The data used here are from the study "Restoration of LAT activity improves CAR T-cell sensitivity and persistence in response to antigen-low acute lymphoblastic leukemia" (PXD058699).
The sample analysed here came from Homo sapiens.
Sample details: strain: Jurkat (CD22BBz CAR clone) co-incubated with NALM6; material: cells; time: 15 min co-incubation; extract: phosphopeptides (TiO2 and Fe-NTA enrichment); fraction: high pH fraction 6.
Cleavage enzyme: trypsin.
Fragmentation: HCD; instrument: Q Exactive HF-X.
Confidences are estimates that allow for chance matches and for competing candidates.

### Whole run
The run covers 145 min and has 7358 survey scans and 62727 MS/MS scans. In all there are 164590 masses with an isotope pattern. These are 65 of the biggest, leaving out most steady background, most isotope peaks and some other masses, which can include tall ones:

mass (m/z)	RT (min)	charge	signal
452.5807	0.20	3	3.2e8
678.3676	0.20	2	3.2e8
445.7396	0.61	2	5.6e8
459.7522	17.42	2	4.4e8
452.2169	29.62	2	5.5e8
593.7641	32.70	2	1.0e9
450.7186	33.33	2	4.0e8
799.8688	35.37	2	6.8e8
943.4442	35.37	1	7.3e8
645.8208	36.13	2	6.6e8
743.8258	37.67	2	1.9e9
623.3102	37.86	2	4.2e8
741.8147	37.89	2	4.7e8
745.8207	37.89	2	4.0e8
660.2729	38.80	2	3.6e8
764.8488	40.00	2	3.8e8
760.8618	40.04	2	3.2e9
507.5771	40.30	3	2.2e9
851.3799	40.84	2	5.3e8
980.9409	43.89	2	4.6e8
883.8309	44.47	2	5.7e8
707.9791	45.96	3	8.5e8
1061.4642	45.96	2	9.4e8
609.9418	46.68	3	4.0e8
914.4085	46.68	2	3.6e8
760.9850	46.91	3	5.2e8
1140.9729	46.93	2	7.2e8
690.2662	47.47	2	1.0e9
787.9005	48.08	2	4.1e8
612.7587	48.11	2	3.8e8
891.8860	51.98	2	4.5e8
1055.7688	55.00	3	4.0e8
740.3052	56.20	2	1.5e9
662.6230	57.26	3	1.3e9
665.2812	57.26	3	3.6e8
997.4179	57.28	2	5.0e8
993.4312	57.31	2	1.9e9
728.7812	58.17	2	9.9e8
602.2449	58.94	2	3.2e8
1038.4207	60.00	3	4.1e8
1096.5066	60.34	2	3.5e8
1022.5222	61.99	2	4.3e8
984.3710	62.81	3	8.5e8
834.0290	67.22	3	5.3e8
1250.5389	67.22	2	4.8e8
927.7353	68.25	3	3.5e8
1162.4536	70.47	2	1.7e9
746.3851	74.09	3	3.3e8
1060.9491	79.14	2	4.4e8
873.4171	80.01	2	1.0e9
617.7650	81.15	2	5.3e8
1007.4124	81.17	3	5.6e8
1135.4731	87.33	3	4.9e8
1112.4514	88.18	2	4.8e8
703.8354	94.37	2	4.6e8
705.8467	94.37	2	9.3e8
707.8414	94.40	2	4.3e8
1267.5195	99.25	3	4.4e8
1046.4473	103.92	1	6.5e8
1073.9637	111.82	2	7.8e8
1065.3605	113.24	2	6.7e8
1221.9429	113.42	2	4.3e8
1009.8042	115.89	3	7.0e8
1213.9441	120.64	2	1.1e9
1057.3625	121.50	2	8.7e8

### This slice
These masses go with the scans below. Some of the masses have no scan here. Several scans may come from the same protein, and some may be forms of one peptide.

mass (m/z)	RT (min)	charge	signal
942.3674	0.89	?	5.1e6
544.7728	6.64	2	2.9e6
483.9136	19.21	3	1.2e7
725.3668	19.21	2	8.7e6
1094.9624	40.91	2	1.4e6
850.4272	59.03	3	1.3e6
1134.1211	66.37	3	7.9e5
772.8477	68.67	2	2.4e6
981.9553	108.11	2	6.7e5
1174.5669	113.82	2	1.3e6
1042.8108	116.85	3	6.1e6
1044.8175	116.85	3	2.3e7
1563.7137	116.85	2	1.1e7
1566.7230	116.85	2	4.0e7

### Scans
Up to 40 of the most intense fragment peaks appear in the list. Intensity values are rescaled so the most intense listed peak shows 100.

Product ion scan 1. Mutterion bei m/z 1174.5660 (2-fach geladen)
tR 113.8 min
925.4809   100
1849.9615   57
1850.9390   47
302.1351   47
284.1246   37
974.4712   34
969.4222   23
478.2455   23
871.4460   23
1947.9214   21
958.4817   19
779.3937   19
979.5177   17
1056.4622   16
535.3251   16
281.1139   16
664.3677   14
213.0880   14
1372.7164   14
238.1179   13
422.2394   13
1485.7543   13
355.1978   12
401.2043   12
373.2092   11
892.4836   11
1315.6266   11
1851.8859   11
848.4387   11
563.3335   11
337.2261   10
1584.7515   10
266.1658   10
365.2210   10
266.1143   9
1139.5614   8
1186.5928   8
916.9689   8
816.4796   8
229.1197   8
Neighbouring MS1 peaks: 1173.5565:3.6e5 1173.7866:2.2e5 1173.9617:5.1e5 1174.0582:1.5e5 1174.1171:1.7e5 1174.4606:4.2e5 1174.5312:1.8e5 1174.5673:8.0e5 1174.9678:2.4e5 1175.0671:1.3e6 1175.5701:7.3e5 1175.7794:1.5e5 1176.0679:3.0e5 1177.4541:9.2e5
Interpreted peaks:
- 266.1658: y2 +DK(+4)
- 478.2455: y4 +PD
- 969.4222: y8
- 1056.4622: y9 +S
- 1947.9214: y18
- 974.4712: y18^2+
- 302.1351: b3 +ETA
- 401.2043: b4 +V
- 871.4460: y8-H3PO4
- 958.4817: y9-H3PO4
- 1186.5928: y11-H3PO4
- 1315.6266: y12-H3PO4
- 1485.7543: y14-H3PO4
- 848.4387: y16-H3PO4^2+
- 1849.9615: y18-H3PO4
- 925.4809: y18-H3PO4^2+
- 213.0880: b2-H2O
- 284.1246: b3-H2O
- 373.2092: a4
- 229.1197: DI internal
- 365.2210: PGPL internal
- 422.2394: PGPLG internal
- 535.3251: PGPLGI internal
Likeliest peptide: ETAVPGPLGIEDISPNLS(ph)PDDK(+4) (0.90)
Source protein: TP53-binding protein 1 (TP53BP1, Q12888)

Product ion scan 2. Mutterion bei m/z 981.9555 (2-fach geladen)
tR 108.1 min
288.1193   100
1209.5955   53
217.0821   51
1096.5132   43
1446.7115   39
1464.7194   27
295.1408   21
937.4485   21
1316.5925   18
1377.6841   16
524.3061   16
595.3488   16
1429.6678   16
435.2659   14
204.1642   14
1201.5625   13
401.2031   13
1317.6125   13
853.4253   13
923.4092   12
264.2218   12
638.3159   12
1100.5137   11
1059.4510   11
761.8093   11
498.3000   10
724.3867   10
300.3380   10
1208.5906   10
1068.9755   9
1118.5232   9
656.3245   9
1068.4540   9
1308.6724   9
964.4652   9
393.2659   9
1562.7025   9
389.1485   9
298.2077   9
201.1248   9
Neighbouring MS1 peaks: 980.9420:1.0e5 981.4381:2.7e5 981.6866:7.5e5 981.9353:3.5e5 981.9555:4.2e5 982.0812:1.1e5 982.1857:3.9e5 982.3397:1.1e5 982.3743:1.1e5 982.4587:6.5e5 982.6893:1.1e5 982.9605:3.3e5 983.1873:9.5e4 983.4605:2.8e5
Interpreted peaks:
- 264.2218: y2 +IK(+4)
- 393.2659: y3 +E
- 524.3061: y4 +M
- 595.3488: y5 +A
- 724.3867: y6 +E
- 853.4253: y7 +E
- 1096.5132: y9 +DQ
- 1209.5955: y10 +L
- 1308.6724: y11 +V
- 1562.7025: y13 +SS(ph)
- 217.0821: b2 +SE
- 288.1193: b3 +A
- 401.2031: b4 +L
- 964.4652: y8-NH3
- 1377.6841: y12-H3PO4
- 1464.7194: y13-H3PO4
- 656.3245: b7-H3PO4
- 201.1248: LS internal
Likeliest peptide: SEALSS(ph)VLDQEEAMEIK(+4) (0.80); or SEALS(ph)SVLDQEEAMEIK(+4) (0.20)
These differ only in where the modification sits.
Source protein: TP53-binding protein 1 (TP53BP1, Q12888)

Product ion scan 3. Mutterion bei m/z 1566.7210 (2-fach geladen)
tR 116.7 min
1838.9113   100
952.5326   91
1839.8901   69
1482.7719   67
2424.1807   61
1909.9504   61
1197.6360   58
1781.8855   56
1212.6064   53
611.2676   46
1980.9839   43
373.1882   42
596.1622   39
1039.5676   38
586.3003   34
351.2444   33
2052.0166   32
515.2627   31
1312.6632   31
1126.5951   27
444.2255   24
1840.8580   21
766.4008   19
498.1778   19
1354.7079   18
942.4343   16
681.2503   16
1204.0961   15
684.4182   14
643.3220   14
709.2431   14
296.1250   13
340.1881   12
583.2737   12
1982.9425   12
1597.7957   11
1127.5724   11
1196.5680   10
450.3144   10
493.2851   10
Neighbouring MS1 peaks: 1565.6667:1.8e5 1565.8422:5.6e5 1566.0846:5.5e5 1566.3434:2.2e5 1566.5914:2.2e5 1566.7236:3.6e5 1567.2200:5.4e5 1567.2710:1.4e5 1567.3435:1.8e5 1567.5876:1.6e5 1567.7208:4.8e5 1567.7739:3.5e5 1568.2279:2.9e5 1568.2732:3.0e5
Interpreted peaks:
- 351.2444: y3 +GLR(+6)
- 450.3144: y4 +V
- 684.4182: y6 +SF
- 952.5326: y9 +PGN
- 1039.5676: y10 +S
- 1126.5951: y11 +S
- 1197.6360: y12 +A
- 1312.6632: y13 +D
- 1482.7719: y15 +GL
- 1597.7957: y16 +D
- 1781.8855: y18 +PS
- 1838.9113: y19 +G
- 1909.9504: y20 +A
- 1980.9839: y21 +A
- 2052.0166: y22 +A
- 2424.1807: y25 +PFQ
- 1212.6064: y25^2+
- 596.1622: b5
- 709.2431: b6 +I
- 1204.0961: y25-NH3^2+
- 611.2676: b6-H3PO4
- 1196.5680: b12-H3PO4
- 681.2503: a6
- 340.1881: PEI internal
- 373.1882: PFQ internal
- 444.2255: PFQA internal
- 515.2627: PFQAA internal
- 586.3003: PFQAAA internal
Likeliest peptide: SDS(ph)PEIPFQAAAGPSDGLDASSPGNSFVGLR(+6) (0.90); or S(ph)DSPEIPFQAAAGPSDGLDASSPGNSFVGLR(+6) (0.10)
These differ only in where the modification sits.
Source protein: TP53-binding protein 1 (TP53BP1, Q12888)

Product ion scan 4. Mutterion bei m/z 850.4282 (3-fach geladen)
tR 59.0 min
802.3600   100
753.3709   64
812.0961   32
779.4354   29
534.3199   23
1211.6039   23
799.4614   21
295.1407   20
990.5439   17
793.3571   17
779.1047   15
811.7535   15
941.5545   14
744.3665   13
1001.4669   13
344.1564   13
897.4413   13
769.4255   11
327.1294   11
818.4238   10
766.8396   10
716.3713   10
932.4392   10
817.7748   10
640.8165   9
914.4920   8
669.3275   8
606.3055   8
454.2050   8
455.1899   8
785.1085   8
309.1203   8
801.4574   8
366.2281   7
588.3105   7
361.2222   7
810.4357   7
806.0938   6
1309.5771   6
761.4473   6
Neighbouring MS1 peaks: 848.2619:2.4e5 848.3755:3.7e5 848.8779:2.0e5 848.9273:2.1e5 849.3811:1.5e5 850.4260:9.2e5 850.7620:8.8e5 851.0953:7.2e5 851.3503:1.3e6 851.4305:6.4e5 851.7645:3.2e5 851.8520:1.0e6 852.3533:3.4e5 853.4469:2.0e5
Interpreted peaks:
- 366.2281: y3 +SQK(+4)
- 534.3199: y5 +PA
- 897.4413: y8 +PVS(ph)
- 344.1564: b3 +QSQ
- 799.4614: y8-H3PO4
- 914.4920: y9-H3PO4
- 810.4357: y15-H3PO4^2+
- 990.5439: y18-H3PO4^2+
- 327.1294: b3-NH3
- 454.2050: b4-H2O
- 455.1899: b4-NH3
- 817.7748: precursor-H3PO4^3+
- 361.2222: PMK(+4) internal
Likeliest peptide: QSQQPMK(+4)PIS(ph)PVK(+4)DPVS(ph)PASQK(+4) (0.90)
Source protein: TP53-binding protein 1 (TP53BP1, Q12888)

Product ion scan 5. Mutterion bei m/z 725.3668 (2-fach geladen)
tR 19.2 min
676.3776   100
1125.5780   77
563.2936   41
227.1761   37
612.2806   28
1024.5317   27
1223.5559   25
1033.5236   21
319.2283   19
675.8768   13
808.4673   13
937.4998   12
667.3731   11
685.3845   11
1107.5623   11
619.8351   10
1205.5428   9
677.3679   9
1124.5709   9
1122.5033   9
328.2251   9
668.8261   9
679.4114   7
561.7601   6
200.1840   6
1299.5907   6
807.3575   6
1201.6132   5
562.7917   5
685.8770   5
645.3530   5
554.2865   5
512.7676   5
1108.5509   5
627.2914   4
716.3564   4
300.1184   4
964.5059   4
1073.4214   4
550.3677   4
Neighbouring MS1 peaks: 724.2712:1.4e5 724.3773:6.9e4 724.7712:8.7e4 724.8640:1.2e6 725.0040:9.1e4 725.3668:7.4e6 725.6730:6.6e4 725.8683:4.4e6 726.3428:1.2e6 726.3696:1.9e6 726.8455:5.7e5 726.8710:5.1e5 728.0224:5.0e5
Interpreted peaks:
- 319.2283: y3 +PAK(+4)
- 1122.5033: y9
- 561.7601: y9^2+
- 1223.5559: y10 +T
- 612.2806: y10^2+
- 668.8261: y11^2+ +I
- 227.1761: b2 +LI
- 328.2251: b3 +T
- 964.5059: b8
- 1299.5907: b11 +S(ph)PA
- 550.3677: y5-H3PO4
- 679.4114: y6-H3PO4
- 808.4673: y7-H3PO4
- 937.4998: y8-H3PO4
- 1024.5317: y9-H3PO4
- 512.7676: y9-H3PO4^2+
- 1125.5780: y10-H3PO4
- 1205.5428: y10-H2O
- 563.2936: y10-H3PO4^2+
- 619.8351: y11-H3PO4^2+
- 1033.5236: b9-H3PO4
- 1201.6132: b11-H3PO4
- 676.3776: precursor-H3PO4^2+
- 716.3564: precursor-H2O^2+
Likeliest peptide: LITSEEER(+6)S(ph)PAK(+4) (0.99)
Source protein: TP53-binding protein 1 (TP53BP1, Q12888)

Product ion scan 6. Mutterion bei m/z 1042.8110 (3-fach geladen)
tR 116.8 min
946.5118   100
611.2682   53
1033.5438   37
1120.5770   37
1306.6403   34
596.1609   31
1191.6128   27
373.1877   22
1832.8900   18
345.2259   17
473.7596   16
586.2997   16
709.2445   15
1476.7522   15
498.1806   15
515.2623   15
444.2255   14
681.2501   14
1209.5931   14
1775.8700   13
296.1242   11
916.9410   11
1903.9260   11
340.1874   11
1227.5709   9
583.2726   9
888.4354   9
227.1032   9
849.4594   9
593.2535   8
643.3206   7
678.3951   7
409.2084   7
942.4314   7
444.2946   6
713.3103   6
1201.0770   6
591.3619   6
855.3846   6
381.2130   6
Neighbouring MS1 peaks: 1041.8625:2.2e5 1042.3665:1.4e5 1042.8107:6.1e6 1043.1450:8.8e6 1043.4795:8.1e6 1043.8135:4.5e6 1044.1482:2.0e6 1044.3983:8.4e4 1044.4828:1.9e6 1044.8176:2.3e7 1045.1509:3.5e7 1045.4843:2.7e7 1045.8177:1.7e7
Against scan 3, the neutral mass is about 6.02 Da lighter. Recurring here: that scan's b5 and b6. Moved by the same mass: that scan's y3 to 345.2259, y4 to 444.2946, y6 to 678.3951, y9 to 946.5118, y10 to 1033.5438.
Interpreted peaks:
- 345.2259: y3 +GLR
- 444.2946: y4 +V
- 591.3619: y5 +F
- 678.3951: y6 +S
- 849.4594: y8 +GN
- 946.5118: y9 +P
- 473.7596: y9^2+
- 1033.5438: y10 +S
- 1120.5770: y11 +S
- 1191.6128: y12 +A
- 1306.6403: y13 +D
- 1476.7522: y15 +GL
- 1775.8700: y18 +PSD
- 888.4354: y18^2+
- 1832.8900: y19 +G
- 916.9410: y19^2+
- 1903.9260: y20 +A
- 1209.5931: y25^2+
- 596.1609: b5
- 709.2445: b6 +I
- 1201.0770: y25-NH3^2+
- 498.1806: b5-H3PO4
- 611.2682: b6-H3PO4
- 855.3846: b8-H3PO4
- 681.2501: a6
- 227.1032: PE internal
- 340.1874: PEI internal
- 373.1877: PFQ internal
- 444.2255: PFQA internal
- 515.2623: PFQAA internal
- 586.2997: PFQAAA internal
Likeliest peptide: SDS(ph)PEIPFQAAAGPSDGLDASSPGNSFVGLR (0.85); or S(ph)DSPEIPFQAAAGPSDGLDASSPGNSFVGLR (0.15)
These differ only in where the modification sits.
Source protein: TP53-binding protein 1 (TP53BP1, Q12888)

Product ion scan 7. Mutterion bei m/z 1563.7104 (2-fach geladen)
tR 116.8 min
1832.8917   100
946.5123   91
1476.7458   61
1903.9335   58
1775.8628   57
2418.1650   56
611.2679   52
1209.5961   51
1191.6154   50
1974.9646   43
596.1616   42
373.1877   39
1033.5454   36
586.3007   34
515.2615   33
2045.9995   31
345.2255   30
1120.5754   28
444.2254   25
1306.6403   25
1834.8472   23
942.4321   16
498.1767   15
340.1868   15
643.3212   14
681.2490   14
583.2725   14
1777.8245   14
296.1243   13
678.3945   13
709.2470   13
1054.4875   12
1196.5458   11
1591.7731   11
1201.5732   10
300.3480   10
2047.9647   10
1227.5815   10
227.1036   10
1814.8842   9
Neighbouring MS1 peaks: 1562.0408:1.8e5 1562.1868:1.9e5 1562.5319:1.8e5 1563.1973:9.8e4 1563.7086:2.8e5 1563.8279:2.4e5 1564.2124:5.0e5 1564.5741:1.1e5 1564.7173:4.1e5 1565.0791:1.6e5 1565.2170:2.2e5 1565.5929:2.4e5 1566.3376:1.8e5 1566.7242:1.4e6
Same neutral mass as scan 6, in a different charge state and at about the same time. Recurring here: that scan's y11, y12, y13, y15, y18, y19, y20 and y25^2+.
Interpreted peaks:
- 345.2255: y3 +GLR
- 678.3945: y6 +SFV
- 946.5123: y9 +PGN
- 1033.5454: y10 +S
- 1120.5754: y11 +S
- 1191.6154: y12 +A
- 1306.6403: y13 +D
- 1476.7458: y15 +GL
- 1591.7731: y16 +D
- 1775.8628: y18 +PS
- 1832.8917: y19 +G
- 1903.9335: y20 +A
- 1974.9646: y21 +A
- 2045.9995: y22 +A
- 2418.1650: y25 +PFQ
- 1209.5961: y25^2+
- 596.1616: b5
- 709.2470: b6 +I
- 1814.8842: y19-H2O
- 611.2679: b6-H3PO4
- 1054.4875: b10-H3PO4
- 681.2490: a6
- 227.1036: PE internal
- 340.1868: PEI internal
- 373.1877: PFQ internal
- 444.2254: PFQA internal
- 515.2615: PFQAA internal
- 586.3007: PFQAAA internal
Likeliest peptide: SDS(ph)PEIPFQAAAGPSDGLDASSPGNSFVGLR (0.90); or S(ph)DSPEIPFQAAAGPSDGLDASSPGNSFVGLR (0.05)
These differ only in where the modification sits.
Source protein: TP53-binding protein 1 (TP53BP1, Q12888)

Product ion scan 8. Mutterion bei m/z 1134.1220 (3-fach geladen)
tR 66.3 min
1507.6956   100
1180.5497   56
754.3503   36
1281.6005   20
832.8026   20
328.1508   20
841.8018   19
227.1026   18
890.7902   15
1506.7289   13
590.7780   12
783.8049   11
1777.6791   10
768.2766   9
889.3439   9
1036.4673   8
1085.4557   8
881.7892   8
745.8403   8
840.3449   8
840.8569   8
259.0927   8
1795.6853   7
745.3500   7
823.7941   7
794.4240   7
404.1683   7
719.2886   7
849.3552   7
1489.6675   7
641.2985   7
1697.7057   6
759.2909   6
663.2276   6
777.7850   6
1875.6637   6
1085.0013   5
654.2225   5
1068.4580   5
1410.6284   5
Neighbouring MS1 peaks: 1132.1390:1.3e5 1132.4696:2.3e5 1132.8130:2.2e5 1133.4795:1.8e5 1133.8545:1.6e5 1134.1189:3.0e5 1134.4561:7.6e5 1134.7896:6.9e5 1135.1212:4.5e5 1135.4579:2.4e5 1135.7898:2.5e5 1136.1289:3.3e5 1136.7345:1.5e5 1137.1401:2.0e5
Interpreted peaks:
- 794.4240: y7
- 1180.5497: y10 +PC(cam)E
- 590.7780: y10^2+
- 1281.6005: y11 +T
- 641.2985: y11^2+
- 1410.6284: y12 +E
- 1507.6956: y13 +P
- 754.3503: y13^2+
- 404.1683: b3 +EHH
- 890.7902: b15^2+
- 1489.6675: y13-H2O
- 745.3500: y13-H2O^2+
- 745.8403: y13-NH3^2+
- 663.2276: b12-H3PO4^2+
- 841.8018: b15-H3PO4^2+
- 881.7892: b15-H2O^2+
- 1795.6853: b16-H3PO4
- 1875.6637: b16-H2O
- 227.1026: PE internal
- 259.0927: EE internal
- 328.1508: PET internal
Likeliest peptide: EHHPEEGS(ph)SGS(ph)EVEEIPETPC(cam)ESQGEELK(+4) (0.30); or EHHPEEGSS(ph)GS(ph)EVEEIPETPC(cam)ESQGEELK(+4) (0.30); or EHHPEEGS(ph)S(ph)GSEVEEIPETPC(cam)ESQGEELK(+4) (0.30)
These differ only in where the modification sits.
Source protein: TP53-binding protein 1 (TP53BP1, Q12888)

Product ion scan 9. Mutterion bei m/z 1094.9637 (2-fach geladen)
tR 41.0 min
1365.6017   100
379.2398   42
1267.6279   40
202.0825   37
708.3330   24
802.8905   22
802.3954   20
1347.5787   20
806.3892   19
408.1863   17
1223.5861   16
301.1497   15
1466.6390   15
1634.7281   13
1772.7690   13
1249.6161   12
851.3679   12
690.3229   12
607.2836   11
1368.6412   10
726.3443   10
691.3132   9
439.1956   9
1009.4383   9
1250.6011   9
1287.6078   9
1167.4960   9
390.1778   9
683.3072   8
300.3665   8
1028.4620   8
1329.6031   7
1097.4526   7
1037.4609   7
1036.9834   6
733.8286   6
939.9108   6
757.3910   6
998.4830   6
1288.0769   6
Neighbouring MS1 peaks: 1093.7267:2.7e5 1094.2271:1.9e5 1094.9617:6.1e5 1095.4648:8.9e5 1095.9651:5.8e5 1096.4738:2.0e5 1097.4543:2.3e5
Interpreted peaks:
- 379.2398: y3 +PTR(+6)
- 1009.4383: y9
- 1167.4960: y11 +AS
- 1365.6017: y13 +PT
- 683.3072: y13^2+
- 1466.6390: y14 +T
- 733.8286: y14^2+
- 1634.7281: y16 +PA
- 202.0825: b2 +SN
- 301.1497: b3 +V
- 998.4830: y10-H3PO4
- 1267.6279: y13-H3PO4
- 1347.5787: y13-H2O
- 726.3443: b8-H3PO4
Likeliest peptide: SNVSS(ph)PATPTASSSSSTT(ph)PTR(+6) (0.30); or SNVSS(ph)PATPTASSSSS(ph)TTPTR(+6) (0.15); or SNVS(ph)SPATPTASSSSSTT(ph)PTR(+6) (0.10); or SNVSS(ph)PATPTASSSS(ph)STTPTR(+6) (0.10)
These differ only in where the modification sits.
Source protein: TP53-binding protein 1 (TP53BP1, Q12888), if the peptide is right

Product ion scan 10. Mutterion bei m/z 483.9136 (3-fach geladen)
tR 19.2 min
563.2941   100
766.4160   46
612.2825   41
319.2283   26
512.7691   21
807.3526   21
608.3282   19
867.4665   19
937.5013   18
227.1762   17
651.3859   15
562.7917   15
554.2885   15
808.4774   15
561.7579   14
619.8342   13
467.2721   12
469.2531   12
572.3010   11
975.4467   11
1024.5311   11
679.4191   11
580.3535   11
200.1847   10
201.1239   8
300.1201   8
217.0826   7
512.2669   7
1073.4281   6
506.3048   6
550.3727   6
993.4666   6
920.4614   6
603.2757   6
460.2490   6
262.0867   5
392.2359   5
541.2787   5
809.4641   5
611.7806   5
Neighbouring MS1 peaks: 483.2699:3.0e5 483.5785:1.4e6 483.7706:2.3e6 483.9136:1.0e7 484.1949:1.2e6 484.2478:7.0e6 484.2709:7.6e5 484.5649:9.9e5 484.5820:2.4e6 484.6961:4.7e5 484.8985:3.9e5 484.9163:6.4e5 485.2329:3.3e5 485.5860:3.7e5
Same neutral mass as scan 5, at another charge and at about the same time. Shared peaks include that scan's b2, y3, y9^2+ and y10^2+.
Interpreted peaks:
- 319.2283: y3 +PAK(+4)
- 561.7579: y9^2+
- 612.2825: y10^2+ +T
- 227.1762: b2 +LI
- 550.3727: y5-H3PO4
- 679.4191: y6-H3PO4
- 937.5013: y8-H3PO4
- 469.2531: y8-H3PO4^2+
- 1024.5311: y9-H3PO4
- 512.7691: y9-H3PO4^2+
- 563.2941: y10-H3PO4^2+
- 603.2757: y10-H2O^2+
- 619.8342: y11-H3PO4^2+
- 217.0826: SE internal
Likeliest peptide: LITSEEER(+6)S(ph)PAK(+4) (0.99)
Source protein: TP53-binding protein 1 (TP53BP1, Q12888)

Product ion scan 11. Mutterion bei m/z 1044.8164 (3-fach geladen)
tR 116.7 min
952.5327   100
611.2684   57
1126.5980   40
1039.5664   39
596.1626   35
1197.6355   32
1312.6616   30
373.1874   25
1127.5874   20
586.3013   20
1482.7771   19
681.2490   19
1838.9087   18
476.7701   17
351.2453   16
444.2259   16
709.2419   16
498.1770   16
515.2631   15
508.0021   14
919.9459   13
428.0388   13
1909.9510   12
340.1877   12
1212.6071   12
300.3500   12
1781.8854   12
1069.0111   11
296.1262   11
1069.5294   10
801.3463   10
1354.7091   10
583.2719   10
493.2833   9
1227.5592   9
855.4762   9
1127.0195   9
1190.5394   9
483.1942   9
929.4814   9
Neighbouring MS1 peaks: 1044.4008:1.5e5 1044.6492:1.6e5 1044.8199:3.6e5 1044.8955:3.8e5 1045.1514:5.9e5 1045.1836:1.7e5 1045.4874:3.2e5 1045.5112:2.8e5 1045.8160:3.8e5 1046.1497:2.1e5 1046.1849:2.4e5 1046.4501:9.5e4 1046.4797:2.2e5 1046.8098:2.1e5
The same neutral mass as scan 3, at another charge and at about the same time. The peaks in common include that scan's y11, y12, y13, y15, y18, y19, y20 and y25^2+.
Interpreted peaks:
- 351.2453: y3 +GLR(+6)
- 855.4762: y8
- 952.5327: y9 +P
- 476.7701: y9^2+
- 1039.5664: y10 +S
- 1126.5980: y11 +S
- 1197.6355: y12 +A
- 1312.6616: y13 +D
- 1482.7771: y15 +GL
- 1781.8854: y18 +PSD
- 1838.9087: y19 +G
- 919.9459: y19^2+
- 1909.9510: y20 +A
- 1212.6071: y25^2+
- 596.1626: b5
- 709.2419: b6 +I
- 611.2684: b6-H3PO4
- 681.2490: a6
- 340.1877: PEI internal
- 373.1874: PFQ internal
- 444.2259: PFQA internal
- 515.2631: PFQAA internal
- 586.3013: PFQAAA internal
Likeliest peptide: SDS(ph)PEIPFQAAAGPSDGLDASSPGNSFVGLR(+6) (0.80); or S(ph)DSPEIPFQAAAGPSDGLDASSPGNSFVGLR(+6) (0.05)
These differ only in where the modification sits.
Source protein: TP53-binding protein 1 (TP53BP1, Q12888)

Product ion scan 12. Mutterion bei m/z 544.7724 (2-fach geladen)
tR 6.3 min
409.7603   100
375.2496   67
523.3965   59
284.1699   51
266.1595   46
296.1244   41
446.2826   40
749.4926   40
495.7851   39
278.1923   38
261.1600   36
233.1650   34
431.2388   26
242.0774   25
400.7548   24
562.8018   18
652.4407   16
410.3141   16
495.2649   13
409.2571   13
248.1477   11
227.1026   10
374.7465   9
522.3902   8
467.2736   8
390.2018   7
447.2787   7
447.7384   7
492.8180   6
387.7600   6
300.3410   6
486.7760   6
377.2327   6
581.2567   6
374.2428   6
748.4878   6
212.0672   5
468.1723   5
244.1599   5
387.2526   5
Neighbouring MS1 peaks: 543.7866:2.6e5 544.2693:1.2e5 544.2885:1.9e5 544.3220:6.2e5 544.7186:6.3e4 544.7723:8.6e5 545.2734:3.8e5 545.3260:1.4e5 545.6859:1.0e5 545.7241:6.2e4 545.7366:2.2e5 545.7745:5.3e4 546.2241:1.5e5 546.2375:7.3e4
Interpreted peaks:
- 278.1923: y2 +PR(+6)
- 410.3141: y3 +K(+4)
- 523.3965: y4 +L
- 652.4407: y5 +E
- 749.4926: y6 +P
- 375.2496: y6^2+
- 409.7603: y7-H3PO4^2+
- 467.2736: y8-H3PO4^2+
- 242.0774: b3-H3PO4
- 468.1723: b5-H3PO4
- 581.2567: b6-H3PO4
- 495.7851: precursor-H3PO4^2+
- 227.1026: PE internal
Likeliest peptide: GDS(ph)PELK(+4)PR(+6) (0.99)
Source protein: Disabled homolog 2-interacting protein (DAB2IP, Q5VWQ8)

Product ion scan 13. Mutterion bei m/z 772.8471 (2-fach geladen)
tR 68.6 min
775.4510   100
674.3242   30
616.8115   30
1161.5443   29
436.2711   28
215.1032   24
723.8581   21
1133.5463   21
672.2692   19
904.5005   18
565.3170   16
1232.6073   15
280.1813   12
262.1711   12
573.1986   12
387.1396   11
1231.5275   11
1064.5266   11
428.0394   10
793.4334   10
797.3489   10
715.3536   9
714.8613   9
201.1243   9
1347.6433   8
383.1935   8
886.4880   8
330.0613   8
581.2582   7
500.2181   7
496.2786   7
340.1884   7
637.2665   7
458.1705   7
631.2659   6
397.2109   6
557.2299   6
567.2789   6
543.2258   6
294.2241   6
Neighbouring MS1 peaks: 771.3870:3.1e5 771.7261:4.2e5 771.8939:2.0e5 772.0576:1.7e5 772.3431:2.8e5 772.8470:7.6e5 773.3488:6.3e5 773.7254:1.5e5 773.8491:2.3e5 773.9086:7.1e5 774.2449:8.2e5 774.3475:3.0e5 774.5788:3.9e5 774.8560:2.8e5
Interpreted peaks:
- 280.1813: y2 +EK(+4)
- 436.2711: y4 +GV
- 565.3170: y5 +E
- 775.4510: y7 +PL
- 904.5005: y8 +E
- 1064.5266: y9 +C(cam)
- 1231.5275: y10 +S(ph)
- 215.1032: b2 +VD
- 262.1711: y2-H2O
- 886.4880: y8-H2O
- 1133.5463: y10-H3PO4
- 567.2789: y10-H3PO4^2+
- 1232.6073: y11-H3PO4
- 616.8115: y11-H3PO4^2+
- 1347.6433: y12-H3PO4
- 674.3242: y12-H3PO4^2+
- 383.1935: b4-H3PO4
- 543.2258: b5-H3PO4
- 672.2692: b6-H3PO4
- 723.8581: precursor-H3PO4^2+
- 340.1884: EPL internal
- 397.2109: PLEG internal
- 496.2786: PLEGV internal
- 500.2181: C(cam)EPL internal
Likeliest peptide: VDVS(ph)C(cam)EPLEGVEK(+4) (0.99)
Source protein: TP53-binding protein 1 (TP53BP1, Q12888)

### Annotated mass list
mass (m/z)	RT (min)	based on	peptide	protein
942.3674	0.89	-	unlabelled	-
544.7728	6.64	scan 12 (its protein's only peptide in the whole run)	GDS(ph)PELK(+4)PR(+6)	DAB2IP (rests on one peptide)
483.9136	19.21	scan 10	LITSEEER(+6)S(ph)PAK(+4)	TP53BP1
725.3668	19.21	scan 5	LITSEEER(+6)S(ph)PAK(+4)	TP53BP1
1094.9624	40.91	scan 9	SNVSS(ph)PATPTASSSSSTT(ph)PTR(+6) (only a guess)	TP53BP1, if the peptide is right
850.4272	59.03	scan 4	QSQQPMK(+4)PIS(ph)PVK(+4)DPVS(ph)PASQK(+4)	TP53BP1
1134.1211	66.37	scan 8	EHHPEEGS(ph)SGS(ph)EVEEIPETPC(cam)ESQGEELK(+4) (site uncertain)	TP53BP1
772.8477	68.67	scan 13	VDVS(ph)C(cam)EPLEGVEK(+4)	TP53BP1
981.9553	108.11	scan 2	SEALSS(ph)VLDQEEAMEIK(+4) (site uncertain)	TP53BP1
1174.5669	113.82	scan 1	ETAVPGPLGIEDISPNLS(ph)PDDK(+4)	TP53BP1
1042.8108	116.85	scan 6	SDS(ph)PEIPFQAAAGPSDGLDASSPGNSFVGLR (site uncertain)	TP53BP1
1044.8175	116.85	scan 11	SDS(ph)PEIPFQAAAGPSDGLDASSPGNSFVGLR(+6) (site uncertain)	TP53BP1
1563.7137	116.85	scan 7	SDS(ph)PEIPFQAAAGPSDGLDASSPGNSFVGLR (site uncertain)	TP53BP1
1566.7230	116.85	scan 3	SDS(ph)PEIPFQAAAGPSDGLDASSPGNSFVGLR(+6) (site uncertain)	TP53BP1

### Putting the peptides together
- Scans 1, 2, 3, 4, 5, 6, 7, 8, 10, 11 and 13: 7 peptides of TP53-binding protein 1 (TP53BP1, Q12888). These scans cover residues 635-680, 768-780, 1085-1106, 1413-1434, 1460-1490 and 1670-1681 of its 1972 residues. Scan 9 may belong here too.